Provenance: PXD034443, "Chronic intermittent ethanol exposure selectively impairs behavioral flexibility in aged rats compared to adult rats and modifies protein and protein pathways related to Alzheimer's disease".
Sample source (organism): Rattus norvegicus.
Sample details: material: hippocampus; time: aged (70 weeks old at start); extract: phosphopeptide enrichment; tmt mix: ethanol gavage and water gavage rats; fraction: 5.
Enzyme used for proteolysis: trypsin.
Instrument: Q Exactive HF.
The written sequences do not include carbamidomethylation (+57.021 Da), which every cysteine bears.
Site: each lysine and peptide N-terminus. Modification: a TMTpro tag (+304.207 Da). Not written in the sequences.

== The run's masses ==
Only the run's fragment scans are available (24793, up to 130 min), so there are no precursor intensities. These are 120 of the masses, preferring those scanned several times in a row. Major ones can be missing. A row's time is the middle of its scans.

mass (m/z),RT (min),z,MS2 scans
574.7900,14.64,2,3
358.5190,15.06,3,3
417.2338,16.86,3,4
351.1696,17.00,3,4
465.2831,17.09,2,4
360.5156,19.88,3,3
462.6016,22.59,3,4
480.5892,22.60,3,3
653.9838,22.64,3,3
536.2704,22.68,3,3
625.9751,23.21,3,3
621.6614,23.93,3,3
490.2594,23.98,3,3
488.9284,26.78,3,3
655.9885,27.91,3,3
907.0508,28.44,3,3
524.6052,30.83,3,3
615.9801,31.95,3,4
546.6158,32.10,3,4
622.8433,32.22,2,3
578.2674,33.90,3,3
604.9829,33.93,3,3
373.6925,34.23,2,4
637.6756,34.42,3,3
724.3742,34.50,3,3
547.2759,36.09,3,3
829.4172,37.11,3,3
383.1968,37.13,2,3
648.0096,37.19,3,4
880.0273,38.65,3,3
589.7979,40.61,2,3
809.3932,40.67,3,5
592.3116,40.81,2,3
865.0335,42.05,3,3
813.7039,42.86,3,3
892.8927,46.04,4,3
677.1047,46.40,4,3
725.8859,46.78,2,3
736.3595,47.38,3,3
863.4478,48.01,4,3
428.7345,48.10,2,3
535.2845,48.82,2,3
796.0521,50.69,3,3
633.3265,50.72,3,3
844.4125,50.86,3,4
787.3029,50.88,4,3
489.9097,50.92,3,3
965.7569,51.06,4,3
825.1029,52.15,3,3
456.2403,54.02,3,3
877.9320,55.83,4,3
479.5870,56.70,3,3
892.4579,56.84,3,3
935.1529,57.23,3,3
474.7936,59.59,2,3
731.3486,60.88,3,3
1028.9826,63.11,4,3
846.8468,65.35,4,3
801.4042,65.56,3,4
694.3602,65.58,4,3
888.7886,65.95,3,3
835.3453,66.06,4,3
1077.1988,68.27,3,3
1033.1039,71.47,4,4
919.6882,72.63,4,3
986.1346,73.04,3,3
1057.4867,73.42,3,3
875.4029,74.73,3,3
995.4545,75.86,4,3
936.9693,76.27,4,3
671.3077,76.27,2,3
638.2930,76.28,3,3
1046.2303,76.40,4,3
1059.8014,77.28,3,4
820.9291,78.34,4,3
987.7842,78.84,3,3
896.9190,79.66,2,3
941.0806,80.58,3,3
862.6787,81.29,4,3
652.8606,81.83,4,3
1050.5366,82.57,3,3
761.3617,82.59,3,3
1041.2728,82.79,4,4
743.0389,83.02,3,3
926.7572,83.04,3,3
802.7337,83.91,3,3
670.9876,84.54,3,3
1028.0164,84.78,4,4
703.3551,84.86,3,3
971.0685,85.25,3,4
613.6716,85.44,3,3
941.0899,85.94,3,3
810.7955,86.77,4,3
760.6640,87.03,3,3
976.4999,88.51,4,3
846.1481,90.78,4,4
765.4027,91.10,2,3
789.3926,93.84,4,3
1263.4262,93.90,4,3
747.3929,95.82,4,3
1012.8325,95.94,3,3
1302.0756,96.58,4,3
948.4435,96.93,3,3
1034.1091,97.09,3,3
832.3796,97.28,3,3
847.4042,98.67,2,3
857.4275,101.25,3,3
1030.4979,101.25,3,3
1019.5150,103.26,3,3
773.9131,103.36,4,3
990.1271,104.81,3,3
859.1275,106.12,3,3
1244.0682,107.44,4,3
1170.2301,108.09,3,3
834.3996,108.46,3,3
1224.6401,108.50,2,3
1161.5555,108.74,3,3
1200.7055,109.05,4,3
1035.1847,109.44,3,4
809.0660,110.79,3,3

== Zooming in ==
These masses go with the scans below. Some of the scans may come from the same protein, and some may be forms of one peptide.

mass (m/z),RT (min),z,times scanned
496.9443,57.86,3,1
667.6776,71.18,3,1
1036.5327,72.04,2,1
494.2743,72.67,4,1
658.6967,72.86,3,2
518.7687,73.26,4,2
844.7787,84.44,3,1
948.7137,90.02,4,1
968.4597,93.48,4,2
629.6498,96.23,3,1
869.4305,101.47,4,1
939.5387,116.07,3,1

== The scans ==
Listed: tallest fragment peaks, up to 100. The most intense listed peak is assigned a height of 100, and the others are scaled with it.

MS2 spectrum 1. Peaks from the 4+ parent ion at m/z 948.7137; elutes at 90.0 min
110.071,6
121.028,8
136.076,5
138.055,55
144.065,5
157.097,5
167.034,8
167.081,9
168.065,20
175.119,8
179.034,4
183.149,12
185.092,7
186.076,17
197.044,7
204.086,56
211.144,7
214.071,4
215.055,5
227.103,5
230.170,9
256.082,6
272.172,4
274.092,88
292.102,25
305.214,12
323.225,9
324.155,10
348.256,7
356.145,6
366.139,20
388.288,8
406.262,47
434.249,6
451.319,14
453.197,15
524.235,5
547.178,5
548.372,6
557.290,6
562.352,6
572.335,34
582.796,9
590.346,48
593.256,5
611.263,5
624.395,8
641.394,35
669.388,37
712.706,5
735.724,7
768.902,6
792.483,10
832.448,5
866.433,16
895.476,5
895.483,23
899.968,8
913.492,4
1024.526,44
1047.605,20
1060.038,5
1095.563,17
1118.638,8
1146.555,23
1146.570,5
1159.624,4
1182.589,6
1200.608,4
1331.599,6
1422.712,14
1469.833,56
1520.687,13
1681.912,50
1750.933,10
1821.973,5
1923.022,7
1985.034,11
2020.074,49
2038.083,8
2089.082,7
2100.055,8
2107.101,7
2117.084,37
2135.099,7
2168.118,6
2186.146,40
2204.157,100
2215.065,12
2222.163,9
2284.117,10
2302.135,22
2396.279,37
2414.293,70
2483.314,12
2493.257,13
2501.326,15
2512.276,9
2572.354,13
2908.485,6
Ion assignments:
- 1469.833: y14
- 1681.912: y16
- 2020.074: y20-H3PO4
- 590.346: b3
- 406.262: b1
- 1024.526: b7-H2O
- 669.388: b4-H2O
- 572.335: b3-H2O
- 895.483: b6-H2O
- 1047.605: y10
- 1095.563: b8-H2O
- 453.197: internal PPEE
- 305.214: tag ion
- 1750.933: y17-H2O
- 2284.117: y22-H3PO4
- 324.155: internal PPE
- 792.483: y7
- 1118.638: y11
- 624.395: y5
- 175.119: y1
- 2100.055: y20-H2O
- 1923.022: y19-H3PO4
- 110.071: imm H
- 356.145: internal PEE
- 562.352: a3
- 1182.589: b9-H2O
- 832.448: y16-H2O++
- 524.235: internal PPEEA
- 1821.973: y18-H2O
- 611.263: internal PPEEAS
- 272.172: y2
- 913.492: b6
- 1200.608: b9
Potential peptides:
* TPSPPEEASPLPS[Phospho]PT[Phospho]ASPN[Deamidated]HTLAPASPAPVRPR, 0.90

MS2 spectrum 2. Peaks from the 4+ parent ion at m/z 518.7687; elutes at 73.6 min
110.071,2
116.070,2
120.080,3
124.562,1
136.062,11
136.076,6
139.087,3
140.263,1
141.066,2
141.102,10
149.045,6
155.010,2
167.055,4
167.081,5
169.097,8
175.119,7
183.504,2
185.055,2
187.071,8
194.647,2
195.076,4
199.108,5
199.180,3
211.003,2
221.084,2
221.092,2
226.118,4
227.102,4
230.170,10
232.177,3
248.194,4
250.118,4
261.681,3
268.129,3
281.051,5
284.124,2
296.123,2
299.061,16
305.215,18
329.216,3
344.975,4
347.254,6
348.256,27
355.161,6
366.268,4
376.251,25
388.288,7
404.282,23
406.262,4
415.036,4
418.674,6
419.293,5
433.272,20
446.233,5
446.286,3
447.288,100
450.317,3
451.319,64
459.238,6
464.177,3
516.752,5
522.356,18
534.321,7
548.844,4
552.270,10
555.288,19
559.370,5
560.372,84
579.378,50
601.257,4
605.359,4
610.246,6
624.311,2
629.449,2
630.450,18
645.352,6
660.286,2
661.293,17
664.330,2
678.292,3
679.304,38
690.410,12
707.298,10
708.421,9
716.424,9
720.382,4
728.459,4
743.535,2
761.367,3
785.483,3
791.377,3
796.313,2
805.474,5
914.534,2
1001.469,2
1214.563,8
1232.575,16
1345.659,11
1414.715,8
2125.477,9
Ion assignments:
- 447.288: b2
- 560.372: b3
- 451.319: y1
- 579.378: y3
- 348.256: a1
- 376.251: b1
- 522.356: y2
- 305.215: tag ion
- 690.410: y4-H2O
- 141.102: internal PA-CO
- 708.421: y4
- 1414.715: y12-H3PO4
- 169.097: internal PA
- 187.071: internal GE
- 355.161: internal PAGE
- 419.293: a2
- 805.474: y5
- 199.108: internal PE-CO
- 226.118: internal PAG
- 227.102: internal PE
- 728.459: b5
- 785.483: b6
- 261.681: y2++
- 284.124: internal PEG
Potential peptides:
* AALPAGEGES[Phospho]PEGAK, 0.99

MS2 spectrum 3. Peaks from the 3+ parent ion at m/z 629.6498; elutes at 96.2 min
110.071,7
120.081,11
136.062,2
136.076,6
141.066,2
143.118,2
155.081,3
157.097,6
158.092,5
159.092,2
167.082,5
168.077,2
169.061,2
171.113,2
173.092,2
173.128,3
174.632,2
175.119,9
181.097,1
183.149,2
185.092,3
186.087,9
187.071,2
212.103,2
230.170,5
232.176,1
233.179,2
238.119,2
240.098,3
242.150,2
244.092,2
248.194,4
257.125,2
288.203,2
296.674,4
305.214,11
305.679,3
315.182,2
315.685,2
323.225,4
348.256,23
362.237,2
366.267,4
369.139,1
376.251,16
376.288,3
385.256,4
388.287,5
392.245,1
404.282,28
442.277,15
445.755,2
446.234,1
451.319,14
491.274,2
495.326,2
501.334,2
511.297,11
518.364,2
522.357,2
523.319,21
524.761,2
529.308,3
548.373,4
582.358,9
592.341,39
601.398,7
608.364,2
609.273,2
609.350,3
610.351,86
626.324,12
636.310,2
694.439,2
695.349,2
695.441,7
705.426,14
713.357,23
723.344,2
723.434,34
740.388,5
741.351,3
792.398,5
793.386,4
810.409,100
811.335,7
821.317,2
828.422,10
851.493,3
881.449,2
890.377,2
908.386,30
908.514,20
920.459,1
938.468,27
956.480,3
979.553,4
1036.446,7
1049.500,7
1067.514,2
Ion assignments:
- 810.409: y8-H3PO4
- 610.351: b3
- 592.341: b3-H2O
- 723.434: b4
- 908.386: y8
- 938.468: y10-H3PO4
- 348.256: a1
- 713.357: y7-H3PO4
- 523.319: b2
- 908.514: b6
- 376.251: b1
- 442.277: y4
- 705.426: b4-H2O
- 626.324: y6-H3PO4
- 120.081: imm F
- 511.297: y5-H3PO4
- 305.214: tag ion
- 175.119: y1
- 186.087: internal QG
- 582.358: a3
- 695.441: a4
- 811.335: y7
- 1036.446: y10
- 157.097: internal PS-CO
- 158.092: y1-NH3
- 167.082: internal PS-H2O
- 979.553: b7
- 385.256: y3
- 851.493: b5
- 155.081: internal GP
- 185.092: internal PS
- 609.273: y5
- 242.150: internal IQ
- 495.326: a2
- 881.449: y9-H3PO4
- 288.203: y2
- 257.125: internal QGA
- 890.377: y8-H2O
Potential peptides:
* AFSIQGAPSDS[Phospho]GPLR, 0.98

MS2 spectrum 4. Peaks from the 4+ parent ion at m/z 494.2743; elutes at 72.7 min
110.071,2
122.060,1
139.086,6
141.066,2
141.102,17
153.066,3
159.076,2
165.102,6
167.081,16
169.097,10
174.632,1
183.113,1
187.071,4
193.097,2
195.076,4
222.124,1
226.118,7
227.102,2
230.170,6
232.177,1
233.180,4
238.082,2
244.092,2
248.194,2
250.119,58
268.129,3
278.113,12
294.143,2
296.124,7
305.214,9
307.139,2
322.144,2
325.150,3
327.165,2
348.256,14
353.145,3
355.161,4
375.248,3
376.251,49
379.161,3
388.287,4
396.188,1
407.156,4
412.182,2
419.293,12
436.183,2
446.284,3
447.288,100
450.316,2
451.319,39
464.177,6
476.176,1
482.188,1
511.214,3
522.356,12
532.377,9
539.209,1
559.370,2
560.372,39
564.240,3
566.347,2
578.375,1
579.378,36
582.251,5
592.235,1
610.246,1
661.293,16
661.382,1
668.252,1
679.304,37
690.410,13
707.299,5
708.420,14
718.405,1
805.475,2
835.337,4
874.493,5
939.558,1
Compared with scan 2, this peptide measures about 97.98 Da lighter. Shared peaks include that scan's b1, b2, b3, y1, y2, y3, y4 and y5.
Ion assignments:
- 447.288: b2
- 376.251: b1
- 451.319: y1
- 560.372: b3
- 579.378: y3
- 141.102: internal PA-CO
- 167.081: internal S[Dehydrated]P
- 708.420: y4
- 348.256: a1
- 690.410: y4-H2O
- 522.356: y2
- 278.113: internal ES[Dehydrated]P-H2O
- 419.293: a2
- 169.097: internal PA
- 532.377: a3
- 305.214: tag ion
- 296.124: internal ES[Dehydrated]P
- 226.118: internal PAG
- 139.086: internal S[Dehydrated]P-CO
- 874.493: y6
- 355.161: internal PAGE
- 187.071: internal GE
- 353.145: internal GES[Dehydrated]P
- 805.475: y5
- 244.092: internal GEG
- 227.102: internal PE
- 412.182: internal PAGEG
- 159.076: internal GE-CO
Potential peptides:
* AALPAGEGES[Dehydrated]PEGAK, 0.75
* AALPAGEGE[Dehydrated]SPEGAK, 0.05
* AALPAGE[Dehydrated]GESPEGAK, 0.05
These differ only in where the modification sits.

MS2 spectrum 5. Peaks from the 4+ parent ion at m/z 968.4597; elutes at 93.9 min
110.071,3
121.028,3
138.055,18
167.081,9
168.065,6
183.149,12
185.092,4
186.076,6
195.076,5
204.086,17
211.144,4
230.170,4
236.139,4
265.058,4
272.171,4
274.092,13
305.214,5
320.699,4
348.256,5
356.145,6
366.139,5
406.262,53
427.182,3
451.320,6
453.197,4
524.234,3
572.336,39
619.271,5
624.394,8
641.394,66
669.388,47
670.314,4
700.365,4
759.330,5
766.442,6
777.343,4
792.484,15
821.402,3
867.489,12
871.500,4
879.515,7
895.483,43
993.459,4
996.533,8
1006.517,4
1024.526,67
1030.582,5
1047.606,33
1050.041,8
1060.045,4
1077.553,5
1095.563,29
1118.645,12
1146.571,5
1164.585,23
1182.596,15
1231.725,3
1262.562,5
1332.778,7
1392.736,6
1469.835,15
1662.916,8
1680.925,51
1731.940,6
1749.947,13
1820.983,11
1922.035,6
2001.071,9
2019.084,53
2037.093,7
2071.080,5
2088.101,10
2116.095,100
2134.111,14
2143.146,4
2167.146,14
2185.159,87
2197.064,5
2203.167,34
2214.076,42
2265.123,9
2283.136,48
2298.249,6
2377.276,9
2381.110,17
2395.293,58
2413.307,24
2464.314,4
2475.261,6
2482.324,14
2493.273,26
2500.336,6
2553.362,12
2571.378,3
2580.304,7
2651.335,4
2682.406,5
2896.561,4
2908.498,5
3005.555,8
Relative to scan 1, the neutral mass is about 78.98 Da heavier. Shared peaks include that scan's b1, y2, y5, y7, y10, y11 and y14.
Ion assignments:
- 1024.526: b7-H3PO4
- 406.262: b1
- 2019.084: y20-H3PO4
- 1680.925: y16
- 2283.136: y22-H3PO4
- 669.388: b4-H3PO4
- 895.483: b6-H3PO4
- 572.336: b3-H3PO4
- 1047.606: y10
- 1095.563: b8-H3PO4
- 2493.273: y24-H3PO4
- 2381.110: y22
- 1182.596: b9-H3PO4
- 792.484: y7
- 1469.835: y14
- 1749.947: y17-H3PO4
- 1118.645: y11
- 183.149: internal PL-CO
- 1820.983: y18-H3PO4
- 167.081: internal SP-H2O
- 1662.916: y16-H2O
- 624.394: y5
- 2580.304: y25-H3PO4
- 879.515: y8
- 1332.778: y13
- 1392.736: b11-H3PO4
- 356.145: internal PEE
- 1922.035: y19-H3PO4
- 766.442: b5-H3PO4
- 1030.582: y10-NH3
- 305.214: tag ion
- 1262.562: b9-H2O
- 453.197: internal PPEE
- 211.144: internal PL
- 185.092: internal SP
- 2651.335: y26-H3PO4
- 670.314: b3
- 265.058: internal PS[Phospho]
- 272.171: y2
- 993.459: b6
- 427.182: internal PEEA
- 1231.725: y12
- 524.234: internal PPEEA
- 110.071: imm H
Potential peptides:
* TPS[Phospho]PPEEASPLPS[Phospho]PTAS[Phospho]PNHTLAPASPAPVRPR, 0.98

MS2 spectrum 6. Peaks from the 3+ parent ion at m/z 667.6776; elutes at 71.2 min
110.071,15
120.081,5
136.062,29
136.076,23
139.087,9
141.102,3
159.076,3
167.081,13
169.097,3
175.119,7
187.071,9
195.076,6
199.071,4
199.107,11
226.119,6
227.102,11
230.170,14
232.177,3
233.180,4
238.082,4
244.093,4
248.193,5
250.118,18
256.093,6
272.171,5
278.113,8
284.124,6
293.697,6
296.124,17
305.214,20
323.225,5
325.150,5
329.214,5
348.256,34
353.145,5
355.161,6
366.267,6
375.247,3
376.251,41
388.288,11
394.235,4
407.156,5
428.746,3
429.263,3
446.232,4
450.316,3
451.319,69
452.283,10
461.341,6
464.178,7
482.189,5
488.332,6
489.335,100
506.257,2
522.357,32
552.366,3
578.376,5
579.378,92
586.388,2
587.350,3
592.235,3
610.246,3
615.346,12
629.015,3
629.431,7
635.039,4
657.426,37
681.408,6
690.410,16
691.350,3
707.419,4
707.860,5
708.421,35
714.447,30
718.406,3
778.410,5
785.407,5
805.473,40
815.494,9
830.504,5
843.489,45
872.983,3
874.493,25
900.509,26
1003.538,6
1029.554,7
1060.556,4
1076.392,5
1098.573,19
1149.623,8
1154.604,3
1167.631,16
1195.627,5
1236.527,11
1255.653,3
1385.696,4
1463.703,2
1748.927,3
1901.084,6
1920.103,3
Against scan 2, this peptide measures about 71.03 Da lighter. Recurring here: that scan's b1, y1, y2, y3, y4 and y5. Shifted by that mass: scan 2's b3 to 489.335 (b2 here), b5 to 657.426 (b4 here), b6 to 714.447 (b5 here).
Ion assignments:
- 489.335: b2
- 579.378: y3
- 451.319: y1
- 843.489: b6
- 376.251: b1
- 805.473: y5
- 657.426: b4
- 708.421: y4
- 348.256: a1
- 522.357: y2
- 714.447: b5
- 900.509: b7
- 874.493: y6-H3PO4
- 305.214: tag ion
- 1098.573: b9-H3PO4
- 690.410: y4-H2O
- 227.102: internal PE
- 199.107: internal PE-CO
- 187.071: internal GE
- 815.494: a6
- 629.431: a4
- 1029.554: b8
- 355.161: internal PAGE
- 1003.538: y7-H3PO4
- 461.341: a2
- 284.124: internal PEG
- 226.119: internal PAG
- 707.860: y12-H3PO4++
- 1195.627: b10-H3PO4
- 1060.556: y8-H3PO4
- 394.235: y5-H2O++
- 244.093: internal GEG
- 159.076: internal GE-CO
- 169.097: internal PA
- 141.102: internal PA-CO
- 586.388: b3
Potential peptides:
* ALPAGEGES[Phospho]PEGAK, 0.99

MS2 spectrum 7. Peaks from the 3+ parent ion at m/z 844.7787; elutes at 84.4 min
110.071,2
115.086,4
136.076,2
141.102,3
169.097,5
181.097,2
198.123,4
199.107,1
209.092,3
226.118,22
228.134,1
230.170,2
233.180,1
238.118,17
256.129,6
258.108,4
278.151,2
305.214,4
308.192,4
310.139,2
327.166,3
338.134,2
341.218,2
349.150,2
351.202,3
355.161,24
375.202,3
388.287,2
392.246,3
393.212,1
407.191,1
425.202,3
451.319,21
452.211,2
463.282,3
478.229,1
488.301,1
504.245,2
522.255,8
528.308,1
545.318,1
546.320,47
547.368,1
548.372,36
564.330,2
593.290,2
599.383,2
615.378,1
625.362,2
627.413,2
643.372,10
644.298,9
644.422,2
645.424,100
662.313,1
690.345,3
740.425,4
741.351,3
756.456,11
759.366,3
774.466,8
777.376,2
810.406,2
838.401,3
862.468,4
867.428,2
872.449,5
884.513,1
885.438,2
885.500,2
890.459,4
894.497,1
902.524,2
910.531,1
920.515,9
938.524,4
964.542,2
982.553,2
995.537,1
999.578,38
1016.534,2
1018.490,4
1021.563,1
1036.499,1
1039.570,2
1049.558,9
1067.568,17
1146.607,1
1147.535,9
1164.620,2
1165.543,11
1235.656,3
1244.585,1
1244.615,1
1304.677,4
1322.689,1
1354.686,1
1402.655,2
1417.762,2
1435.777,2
Ion assignments:
- 645.424: y3
- 546.320: b3-H3PO4
- 999.578: y6
- 548.372: y2
- 355.161: internal PQE
- 226.118: internal PQ
- 451.319: y1
- 238.118: internal PAS-H2O
- 1067.568: b8-H3PO4
- 1165.543: b8
- 756.456: y4-H2O
- 643.372: b4-H3PO4
- 1147.535: b8-H2O
- 644.298: b3
- 522.255: internal PPPTE
- 774.466: y4
- 256.129: internal PAS
- 169.097: internal PA
- 740.425: b5-H3PO4
- 198.123: internal PQ-CO
- 1018.490: b7-H2O
- 938.524: b7-H3PO4
- 305.214: tag ion
- 258.108: internal QE
- 741.351: b4
- 463.282: b2
- 141.102: internal PA-CO
- 838.401: b5
- 392.246: b1
- 425.202: internal PPTE
- 1235.656: b10-H3PO4
- 1435.777: b12-H3PO4
- 982.553: y6-NH3
- 181.097: internal PT-H2O
- 885.500: y5-NH3
- 627.413: y3-H2O
- 1164.620: b9-H3PO4
- 902.524: y5
- 452.211: internal PQEP
- 1402.655: b11-H2O
- 810.406: a5
- 593.290: internal PPTEPA
- 884.513: y5-H2O
- 1244.585: b9-H2O
- 1322.689: b11-H3PO4
- 393.212: internal PPPT
- 1036.499: b7
- 199.107: internal PT
Potential peptides:
* SAT[Phospho]PPPTEPASLPQEPPK, 0.99

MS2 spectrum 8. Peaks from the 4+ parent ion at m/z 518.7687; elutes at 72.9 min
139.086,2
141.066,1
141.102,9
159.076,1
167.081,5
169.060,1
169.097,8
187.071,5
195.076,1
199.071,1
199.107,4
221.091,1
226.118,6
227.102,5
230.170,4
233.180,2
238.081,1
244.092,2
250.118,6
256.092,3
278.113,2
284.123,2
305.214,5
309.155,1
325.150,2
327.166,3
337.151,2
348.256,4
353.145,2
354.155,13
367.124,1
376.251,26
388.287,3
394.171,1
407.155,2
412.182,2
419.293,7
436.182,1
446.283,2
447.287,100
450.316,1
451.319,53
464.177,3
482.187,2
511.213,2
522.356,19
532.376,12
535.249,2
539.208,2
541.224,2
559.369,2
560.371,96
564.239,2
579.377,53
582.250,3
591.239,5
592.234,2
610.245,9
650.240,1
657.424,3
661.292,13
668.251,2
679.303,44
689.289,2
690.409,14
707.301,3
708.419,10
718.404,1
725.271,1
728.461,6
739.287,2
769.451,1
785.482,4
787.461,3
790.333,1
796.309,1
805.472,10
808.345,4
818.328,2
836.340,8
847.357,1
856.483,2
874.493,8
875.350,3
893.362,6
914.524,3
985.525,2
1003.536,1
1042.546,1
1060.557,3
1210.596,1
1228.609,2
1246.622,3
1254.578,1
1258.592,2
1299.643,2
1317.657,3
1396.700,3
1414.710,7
The same precursor as scan 2. Shared peaks include that scan's b3, b5, b6, y1, y2, y3, y4 and y5.
Ion assignments:
- 447.287: b2
- 560.371: b3
- 579.377: y3
- 451.319: y1
- 376.251: b1
- 522.356: y2
- 690.409: y4-H2O
- 532.376: a3
- 708.419: y4
- 805.472: y5
- 141.102: internal PA-CO
- 874.493: y6-H3PO4
- 169.097: internal PA
- 419.293: a2
- 1414.710: y12-H3PO4
- 728.461: b5
- 226.118: internal PAG
- 187.071: internal GE
- 305.214: tag ion
- 227.102: internal PE
- 785.482: b6
- 348.256: a1
- 199.107: internal PE-CO
- 657.424: b4
- 1060.557: y8-H3PO4
- 1246.622: y10-H3PO4
- 914.524: b7
- 787.461: y5-H2O
- 1317.657: y11-H3PO4
- 284.123: internal PEG
- 244.092: internal GEG
- 412.182: internal PAGEG
- 541.224: internal PAGEGE
- 159.076: internal GE-CO
- 169.060: internal GE-H2O
- 1003.536: y7-H3PO4
Potential peptides:
* AALPAGEGES[Phospho]PEGAK, 0.99

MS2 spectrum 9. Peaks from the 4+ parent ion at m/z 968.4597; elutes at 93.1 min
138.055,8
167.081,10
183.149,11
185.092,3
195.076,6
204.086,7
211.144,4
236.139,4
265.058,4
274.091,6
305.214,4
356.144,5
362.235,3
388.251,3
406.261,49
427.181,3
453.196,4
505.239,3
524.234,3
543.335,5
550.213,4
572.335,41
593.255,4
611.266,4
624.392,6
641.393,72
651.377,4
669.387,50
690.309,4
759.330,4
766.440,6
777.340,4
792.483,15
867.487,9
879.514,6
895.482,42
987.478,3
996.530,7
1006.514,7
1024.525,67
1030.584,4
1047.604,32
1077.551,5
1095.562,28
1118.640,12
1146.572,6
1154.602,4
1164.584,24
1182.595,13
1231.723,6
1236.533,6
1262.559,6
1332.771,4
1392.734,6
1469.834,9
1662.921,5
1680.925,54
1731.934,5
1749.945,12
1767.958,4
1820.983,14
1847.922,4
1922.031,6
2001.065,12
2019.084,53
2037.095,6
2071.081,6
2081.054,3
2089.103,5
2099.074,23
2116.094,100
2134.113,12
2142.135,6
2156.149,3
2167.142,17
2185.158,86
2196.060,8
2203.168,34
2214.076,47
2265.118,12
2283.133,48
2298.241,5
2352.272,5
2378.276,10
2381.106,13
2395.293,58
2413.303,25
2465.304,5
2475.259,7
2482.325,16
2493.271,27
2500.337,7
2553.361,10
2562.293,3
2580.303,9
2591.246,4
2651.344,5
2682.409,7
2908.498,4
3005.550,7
Same precursor as scan 5. Recurring here: scan 5's y8, y10, y11, y12, y13, y14, y16 and y22.
Ion assignments:
- 1024.525: b7-H3PO4
- 1680.925: y16
- 2019.084: y20-H3PO4
- 669.387: b4-H3PO4
- 406.261: b1
- 2283.133: y22-H3PO4
- 895.482: b6-H3PO4
- 572.335: b3-H3PO4
- 1047.604: y10
- 1095.562: b8-H3PO4
- 2493.271: y24-H3PO4
- 792.483: y7
- 1820.983: y18-H3PO4
- 1182.595: b9-H3PO4
- 2381.106: y22
- 1749.945: y17-H3PO4
- 1118.640: y11
- 183.149: internal PL-CO
- 167.081: internal SP-H2O
- 2580.303: y25-H3PO4
- 1469.834: y14
- 1392.734: b11-H3PO4
- 624.392: y5
- 1262.559: b9-H2O
- 1231.723: y12
- 879.514: y8
- 766.440: b5-H3PO4
- 1922.031: y19-H3PO4
- 356.144: internal PEE
- 2651.344: y26-H3PO4
- 1662.921: y16-H2O
- 453.196: internal PPEE
- 1030.584: y10-NH3
- 1847.922: y17
- 265.058: internal PS[Phospho]
- 211.144: internal PL
- 1332.771: y13
- 2591.246: y24
- 611.266: internal PPEEAS
- 305.214: tag ion
- 427.181: internal PEEA
- 185.092: internal SP
- 524.234: internal PPEEA
Potential peptides:
* TPS[Phospho]PPEEASPLPS[Phospho]PTAS[Phospho]PNHTLAPASPAPVRPR, 0.98

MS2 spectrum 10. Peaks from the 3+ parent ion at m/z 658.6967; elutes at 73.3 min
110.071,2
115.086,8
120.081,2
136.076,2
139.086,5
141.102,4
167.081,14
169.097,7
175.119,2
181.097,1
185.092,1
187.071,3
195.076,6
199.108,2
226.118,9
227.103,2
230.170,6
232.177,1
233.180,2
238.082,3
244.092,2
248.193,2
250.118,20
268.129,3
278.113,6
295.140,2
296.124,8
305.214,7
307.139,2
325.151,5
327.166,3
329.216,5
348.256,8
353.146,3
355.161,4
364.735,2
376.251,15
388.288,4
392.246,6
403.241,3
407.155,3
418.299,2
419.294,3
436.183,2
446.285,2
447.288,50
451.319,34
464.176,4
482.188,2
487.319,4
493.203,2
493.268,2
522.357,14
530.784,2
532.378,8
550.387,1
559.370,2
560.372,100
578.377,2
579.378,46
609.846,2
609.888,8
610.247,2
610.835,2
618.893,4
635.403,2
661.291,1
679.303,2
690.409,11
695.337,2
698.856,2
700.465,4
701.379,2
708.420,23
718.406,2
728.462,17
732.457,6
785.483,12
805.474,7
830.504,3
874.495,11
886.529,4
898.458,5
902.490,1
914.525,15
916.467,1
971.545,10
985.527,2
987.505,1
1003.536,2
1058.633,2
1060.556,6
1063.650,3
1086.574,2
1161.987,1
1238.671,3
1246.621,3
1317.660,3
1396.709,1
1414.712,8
Compared with scan 2, the neutral mass is about 97.98 Da lighter. Recurring here: that scan's b3, b5, b6, y1, y2, y3, y4 and y5.
Ion assignments:
- 560.372: b3
- 447.288: b2
- 579.378: y3
- 451.319: y1
- 708.420: y4
- 728.462: b5
- 914.525: b7
- 376.251: b1
- 522.357: y2
- 167.081: internal S[Dehydrated]P
- 785.483: b6
- 874.495: y6
- 690.409: y4-H2O
- 971.545: b8
- 226.118: internal PAG
- 532.378: a3
- 1414.712: y12
- 348.256: a1
- 296.124: internal ES[Dehydrated]P
- 305.214: tag ion
- 169.097: internal PA
- 805.474: y5
- 1060.556: y8
- 278.113: internal ES[Dehydrated]P-H2O
- 139.086: internal S[Dehydrated]P-CO
- 886.529: a7
- 355.161: internal PAGE
- 700.465: a5
- 141.102: internal PA-CO
- 187.071: internal GE
- 403.241: y5++
- 1246.621: y10
- 1317.660: y11
- 419.294: a2
- 353.146: internal GES[Dehydrated]P
- 698.856: y12-H2O++
- 1003.536: y7
- 985.527: y7-H2O
- 244.092: internal GEG
- 493.268: y7-H2O++
- 227.103: internal PE
- 199.108: internal PE-CO
- 530.784: y8++
- 1396.709: y12-H2O
Potential peptides:
* AALPAGEGES[Dehydrated]PEGAK, 0.85
* another sequence or form, 0.15

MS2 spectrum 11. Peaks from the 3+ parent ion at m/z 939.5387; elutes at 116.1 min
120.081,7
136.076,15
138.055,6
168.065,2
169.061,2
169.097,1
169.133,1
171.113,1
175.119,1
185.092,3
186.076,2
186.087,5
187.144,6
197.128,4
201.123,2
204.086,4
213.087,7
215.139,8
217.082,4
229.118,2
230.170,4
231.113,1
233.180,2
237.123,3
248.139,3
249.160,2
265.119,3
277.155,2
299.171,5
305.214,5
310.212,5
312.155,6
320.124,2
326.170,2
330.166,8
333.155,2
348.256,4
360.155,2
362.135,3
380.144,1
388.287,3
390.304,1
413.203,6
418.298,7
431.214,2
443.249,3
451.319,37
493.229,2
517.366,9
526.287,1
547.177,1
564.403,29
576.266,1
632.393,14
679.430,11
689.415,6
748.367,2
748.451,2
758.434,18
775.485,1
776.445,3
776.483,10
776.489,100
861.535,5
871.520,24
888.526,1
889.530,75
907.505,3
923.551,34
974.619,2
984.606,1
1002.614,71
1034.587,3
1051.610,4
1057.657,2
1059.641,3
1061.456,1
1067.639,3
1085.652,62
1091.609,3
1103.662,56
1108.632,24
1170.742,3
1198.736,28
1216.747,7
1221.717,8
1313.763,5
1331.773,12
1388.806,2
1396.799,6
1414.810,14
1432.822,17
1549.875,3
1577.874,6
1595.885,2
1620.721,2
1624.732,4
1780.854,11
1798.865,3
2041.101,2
Ion assignments:
- 889.530: b6
- 1002.614: b7
- 1085.652: b8-H2O
- 1103.662: b8
- 451.319: y1
- 923.551: y5
- 564.403: y2
- 1198.736: b9-H2O
- 871.520: b6-H2O
- 1108.632: y7
- 758.434: b5-H2O
- 1432.822: b11
- 136.076: imm Y
- 1414.810: b11-H2O
- 632.393: b3
- 1331.773: b10
- 679.430: y3
- 776.483: y4
- 517.366: b2
- 1221.717: y8
- 215.139: internal LT
- 330.166: internal TLD
- 418.298: b1
- 213.087: internal PD
- 1216.747: b9
- 120.081: imm F
- 312.155: internal TLD-H2O
- 187.144: internal LT-CO
- 689.415: b4
- 1577.874: b12-H2O
- 299.171: internal LGQ
- 1313.763: b10-H2O
- 305.214: tag ion
- 861.535: a6
- 186.087: internal GQ
- 217.082: internal DT
- 197.128: internal LT-H2O
- 1051.610: y6
- 362.135: internal DTY-H2O
- 1034.587: y6-NH3
- 237.123: internal TY-CO
- 265.119: internal TY
- 443.249: internal LTLD
- 1091.609: y7-NH3
- 185.092: internal PD-CO
- 776.445: b5
- 748.451: a5
- 333.155: internal GQF
- 431.214: internal TLDT
- 1595.885: b12
- 249.160: internal YL-CO
- 326.170: internal PDI
- 277.155: internal YL
- 974.619: a7
- 360.155: internal FPD
- 229.118: internal LD
- 493.229: internal LDTY
- 2041.101: b16
- 201.123: internal SL
- 390.304: a1
- 380.144: internal DTY
- 984.606: b7-H2O
- 171.113: internal LG
Potential peptides:
* LVDGSLLTLDTYLGQFPDIK, 0.99

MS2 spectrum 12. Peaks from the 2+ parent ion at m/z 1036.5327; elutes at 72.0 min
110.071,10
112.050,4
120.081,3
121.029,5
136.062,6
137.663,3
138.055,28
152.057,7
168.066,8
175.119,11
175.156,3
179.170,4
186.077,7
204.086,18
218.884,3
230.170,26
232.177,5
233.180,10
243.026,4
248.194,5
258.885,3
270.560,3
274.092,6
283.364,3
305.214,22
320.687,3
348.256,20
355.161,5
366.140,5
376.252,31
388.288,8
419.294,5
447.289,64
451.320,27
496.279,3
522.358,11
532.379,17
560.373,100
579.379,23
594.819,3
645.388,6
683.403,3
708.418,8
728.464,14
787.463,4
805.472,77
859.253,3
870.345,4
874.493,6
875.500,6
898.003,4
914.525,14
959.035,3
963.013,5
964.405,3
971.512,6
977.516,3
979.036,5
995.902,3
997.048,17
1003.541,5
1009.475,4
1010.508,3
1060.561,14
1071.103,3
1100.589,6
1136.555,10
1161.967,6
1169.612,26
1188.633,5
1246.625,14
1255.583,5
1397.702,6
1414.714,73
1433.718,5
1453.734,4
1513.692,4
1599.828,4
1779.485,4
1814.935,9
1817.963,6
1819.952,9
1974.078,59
Same neutral mass as scan 2, in a different charge state, but 2 min earlier. The peaks in common include that scan's b2, b3, b5, y1, y2, y3, y4 and y5.
Ion assignments:
- 560.373: b3
- 805.472: y5
- 1414.714: y12-H3PO4
- 447.289: b2
- 376.252: b1
- 451.320: y1
- 1169.612: b10-H3PO4
- 579.379: y3
- 305.214: tag ion
- 348.256: a1
- 532.379: a3
- 914.525: b7
- 1246.625: y10-H3PO4
- 728.464: b5
- 1060.561: y8-H3PO4
- 522.358: y2
- 708.418: y4
- 875.500: y6-H3PO4 iso1
- 1100.589: b9
- 874.493: y6-H3PO4
- 1003.541: y7-H3PO4
- 355.161: internal PAGE
- 419.294: a2
- 787.463: y5-H2O
Potential peptides:
* AALPAGEGES[Phospho]PEGAK, 0.99

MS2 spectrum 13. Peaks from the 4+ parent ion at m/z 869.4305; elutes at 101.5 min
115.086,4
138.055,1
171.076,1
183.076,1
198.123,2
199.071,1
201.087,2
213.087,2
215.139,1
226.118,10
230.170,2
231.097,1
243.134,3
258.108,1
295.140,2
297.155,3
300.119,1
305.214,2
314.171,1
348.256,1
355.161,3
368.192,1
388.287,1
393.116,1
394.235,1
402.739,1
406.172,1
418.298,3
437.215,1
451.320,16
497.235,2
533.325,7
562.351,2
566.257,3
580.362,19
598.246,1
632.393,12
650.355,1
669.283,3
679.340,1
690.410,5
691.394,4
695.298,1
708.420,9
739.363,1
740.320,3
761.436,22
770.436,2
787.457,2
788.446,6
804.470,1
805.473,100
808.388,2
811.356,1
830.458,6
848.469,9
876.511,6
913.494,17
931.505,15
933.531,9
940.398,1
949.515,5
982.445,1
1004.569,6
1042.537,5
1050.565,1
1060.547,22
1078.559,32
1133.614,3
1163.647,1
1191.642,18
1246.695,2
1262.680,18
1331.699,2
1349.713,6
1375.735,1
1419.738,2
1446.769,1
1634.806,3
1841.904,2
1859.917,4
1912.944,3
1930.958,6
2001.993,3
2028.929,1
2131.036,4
Ion assignments:
- 805.473: y4
- 1078.559: b7
- 761.436: b4
- 1060.547: b7-H2O
- 580.362: y2
- 1191.642: b8
- 1262.680: b9
- 451.320: y1
- 931.505: b6-H2O
- 632.393: b3
- 226.118: internal PQ
- 708.420: y3
- 933.531: y6
- 848.469: b5
- 533.325: b2
- 1930.958: b16-H3PO4
- 830.458: b5-H2O
- 788.446: y4-NH3
- 876.511: y5
- 1004.569: y7
- 1349.713: b10
- 949.515: b6
- 690.410: y3-H2O
- 691.394: y3-NH3
- 2131.036: b18-H3PO4
- 1859.917: b15-H3PO4
- 2001.993: b17-H3PO4
- 418.298: b1
- 1133.614: y8
- 355.161: internal PQE
- 1634.806: b13-H3PO4
- 297.155: internal PQA
- 243.134: internal EL
- 562.351: y2-H2O
- 198.123: internal PQ-CO
- 305.214: tag ion
- 497.235: internal PQAAE
- 1331.699: b10-H2O
- 1246.695: y9
- 787.457: y4-H2O
- 213.087: internal TE-H2O
- 201.087: internal AE
- 368.192: internal PQAA
- 231.097: internal TE
- 183.076: internal AE-H2O
- 1375.735: y10
- 215.139: internal EL-CO
- 2028.929: b16
- 258.108: internal QE
- 1050.565: a7
- 1446.769: y11
- 314.171: internal ELA
- 1163.647: a8
- 393.116: internal S[Phospho]PQ
- 394.235: y4-H2O++
Potential peptides:
* IDVESTELASSES[Phospho]PQAAELEAGAPQEK, 0.85
* IDVESTELASS[Phospho]ESPQAAELEAGAPQEK, 0.15
These differ only in where the modification sits.

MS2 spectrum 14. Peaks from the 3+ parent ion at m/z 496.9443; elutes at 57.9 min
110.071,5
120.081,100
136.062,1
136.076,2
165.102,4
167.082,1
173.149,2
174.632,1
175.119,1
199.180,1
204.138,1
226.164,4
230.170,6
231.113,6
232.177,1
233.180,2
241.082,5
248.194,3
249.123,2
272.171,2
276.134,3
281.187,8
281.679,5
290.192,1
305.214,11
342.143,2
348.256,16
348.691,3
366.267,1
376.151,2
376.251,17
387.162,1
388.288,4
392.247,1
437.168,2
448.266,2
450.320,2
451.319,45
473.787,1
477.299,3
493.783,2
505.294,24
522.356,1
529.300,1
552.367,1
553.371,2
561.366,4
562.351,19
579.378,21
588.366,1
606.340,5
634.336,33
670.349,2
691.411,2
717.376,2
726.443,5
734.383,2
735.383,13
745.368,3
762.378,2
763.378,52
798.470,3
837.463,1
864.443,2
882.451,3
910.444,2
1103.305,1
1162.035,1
Ion assignments:
- 120.081: imm F
- 763.378: b4
- 451.319: y1
- 634.336: b3
- 505.294: b2
- 579.378: y2
- 562.351: y2-NH3
- 376.251: b1
- 348.256: a1
- 735.383: a4
- 305.214: tag ion
- 606.340: a3
- 726.443: y3
- 281.679: y2-NH3++
- 226.164: y1++
- 561.366: y2-H2O
- 882.451: a5
- 276.134: internal FQ
- 745.368: b4-H2O
- 477.299: a2
- 910.444: b5
- 290.192: y2++
Potential peptides:
* AEEEFQK, 0.99

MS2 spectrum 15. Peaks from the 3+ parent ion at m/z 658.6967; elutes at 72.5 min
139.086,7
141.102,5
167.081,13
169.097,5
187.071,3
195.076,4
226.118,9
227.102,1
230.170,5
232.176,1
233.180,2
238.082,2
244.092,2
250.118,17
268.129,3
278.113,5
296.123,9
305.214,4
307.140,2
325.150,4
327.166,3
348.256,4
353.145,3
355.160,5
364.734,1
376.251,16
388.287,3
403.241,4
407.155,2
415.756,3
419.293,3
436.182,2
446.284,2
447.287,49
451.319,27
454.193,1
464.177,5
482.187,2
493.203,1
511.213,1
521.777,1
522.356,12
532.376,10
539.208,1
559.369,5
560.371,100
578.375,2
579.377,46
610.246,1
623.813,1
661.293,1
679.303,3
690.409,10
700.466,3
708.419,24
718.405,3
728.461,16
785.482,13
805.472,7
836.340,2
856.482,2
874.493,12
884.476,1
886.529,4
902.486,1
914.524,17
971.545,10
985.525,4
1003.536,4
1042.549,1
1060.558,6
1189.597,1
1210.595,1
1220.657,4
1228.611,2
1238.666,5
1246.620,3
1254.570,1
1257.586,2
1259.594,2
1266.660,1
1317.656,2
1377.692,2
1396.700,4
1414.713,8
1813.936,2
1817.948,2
Same precursor as scan 10. The peaks in common include that scan's y5, y5++, y6, y7, y8, y10, y11 and y12.
Ion assignments:
- 560.371: b3
- 447.287: b2
- 579.377: y3
- 451.319: y1
- 708.419: y4
- 914.524: b7
- 728.461: b5
- 376.251: b1
- 785.482: b6
- 167.081: internal S[Dehydrated]P
- 522.356: y2
- 874.493: y6
- 690.409: y4-H2O
- 971.545: b8
- 532.376: a3
- 226.118: internal PAG
- 296.123: internal ES[Dehydrated]P
- 1414.713: y12
- 139.086: internal S[Dehydrated]P-CO
- 805.472: y5
- 1060.558: y8
- 355.160: internal PAGE
- 169.097: internal PA
- 278.113: internal ES[Dehydrated]P-H2O
- 1238.666: a11
- 141.102: internal PA-CO
- 985.525: y7-H2O
- 305.214: tag ion
- 1396.700: y12-H2O
- 886.529: a7
- 348.256: a1
- 403.241: y5++
- 1003.536: y7
- 700.466: a5
- 187.071: internal GE
- 1246.620: y10
- 419.293: a2
- 353.145: internal GES[Dehydrated]P
- 1228.611: y10-H2O
- 1317.656: y11
- 1377.692: b12-H2O
- 244.092: internal GEG
- 856.482: y6-H2O
- 227.102: internal PE
- 623.813: y10++
- 1189.597: y9
- 1042.549: y8-H2O
- 1266.660: b11
- 521.777: y8-H2O++
Potential peptides:
* AALPAGEGES[Dehydrated]PEGAK, 0.90

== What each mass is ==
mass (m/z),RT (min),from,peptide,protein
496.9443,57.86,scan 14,AEEEFQK,Amph (or a close relative)
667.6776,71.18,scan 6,ALPAGEGES[Phospho]PEGAK,Amph
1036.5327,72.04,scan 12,AALPAGEGES[Phospho]PEGAK,Amph
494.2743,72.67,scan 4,AALPAGEGES[Dehydrated]PEGAK (site uncertain),Amph
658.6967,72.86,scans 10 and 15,AALPAGEGES[Dehydrated]PEGAK,Amph
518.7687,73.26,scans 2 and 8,AALPAGEGES[Phospho]PEGAK,Amph
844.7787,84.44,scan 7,SAT[Phospho]PPPTEPASLPQEPPK,G3bp2
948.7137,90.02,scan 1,TPSPPEEASPLPS[Phospho]PT[Phospho]ASPN[Deamidated]HTLAPASPAPVRPR,Amph
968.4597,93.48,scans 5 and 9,TPS[Phospho]PPEEASPLPS[Phospho]PTAS[Phospho]PNHTLAPASPAPVRPR,Amph
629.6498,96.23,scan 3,AFSIQGAPSDS[Phospho]GPLR,Amph
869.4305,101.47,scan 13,IDVESTELASSES[Phospho]PQAAELEAGAPQEK (site uncertain),Amph
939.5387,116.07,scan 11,LVDGSLLTLDTYLGQFPDIK,Amph

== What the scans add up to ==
- Scans 1, 2, 3, 4, 5, 6, 8, 9, 10, 11, 12, 13, 14 and 15: 7 peptides of Amphiphysin (Amph, O08838). These scans cover residues 113-132, 169-175, 242-256, 260-292 and 487-528 of its 683 residues. 1 of the peptides could also come from a close relative.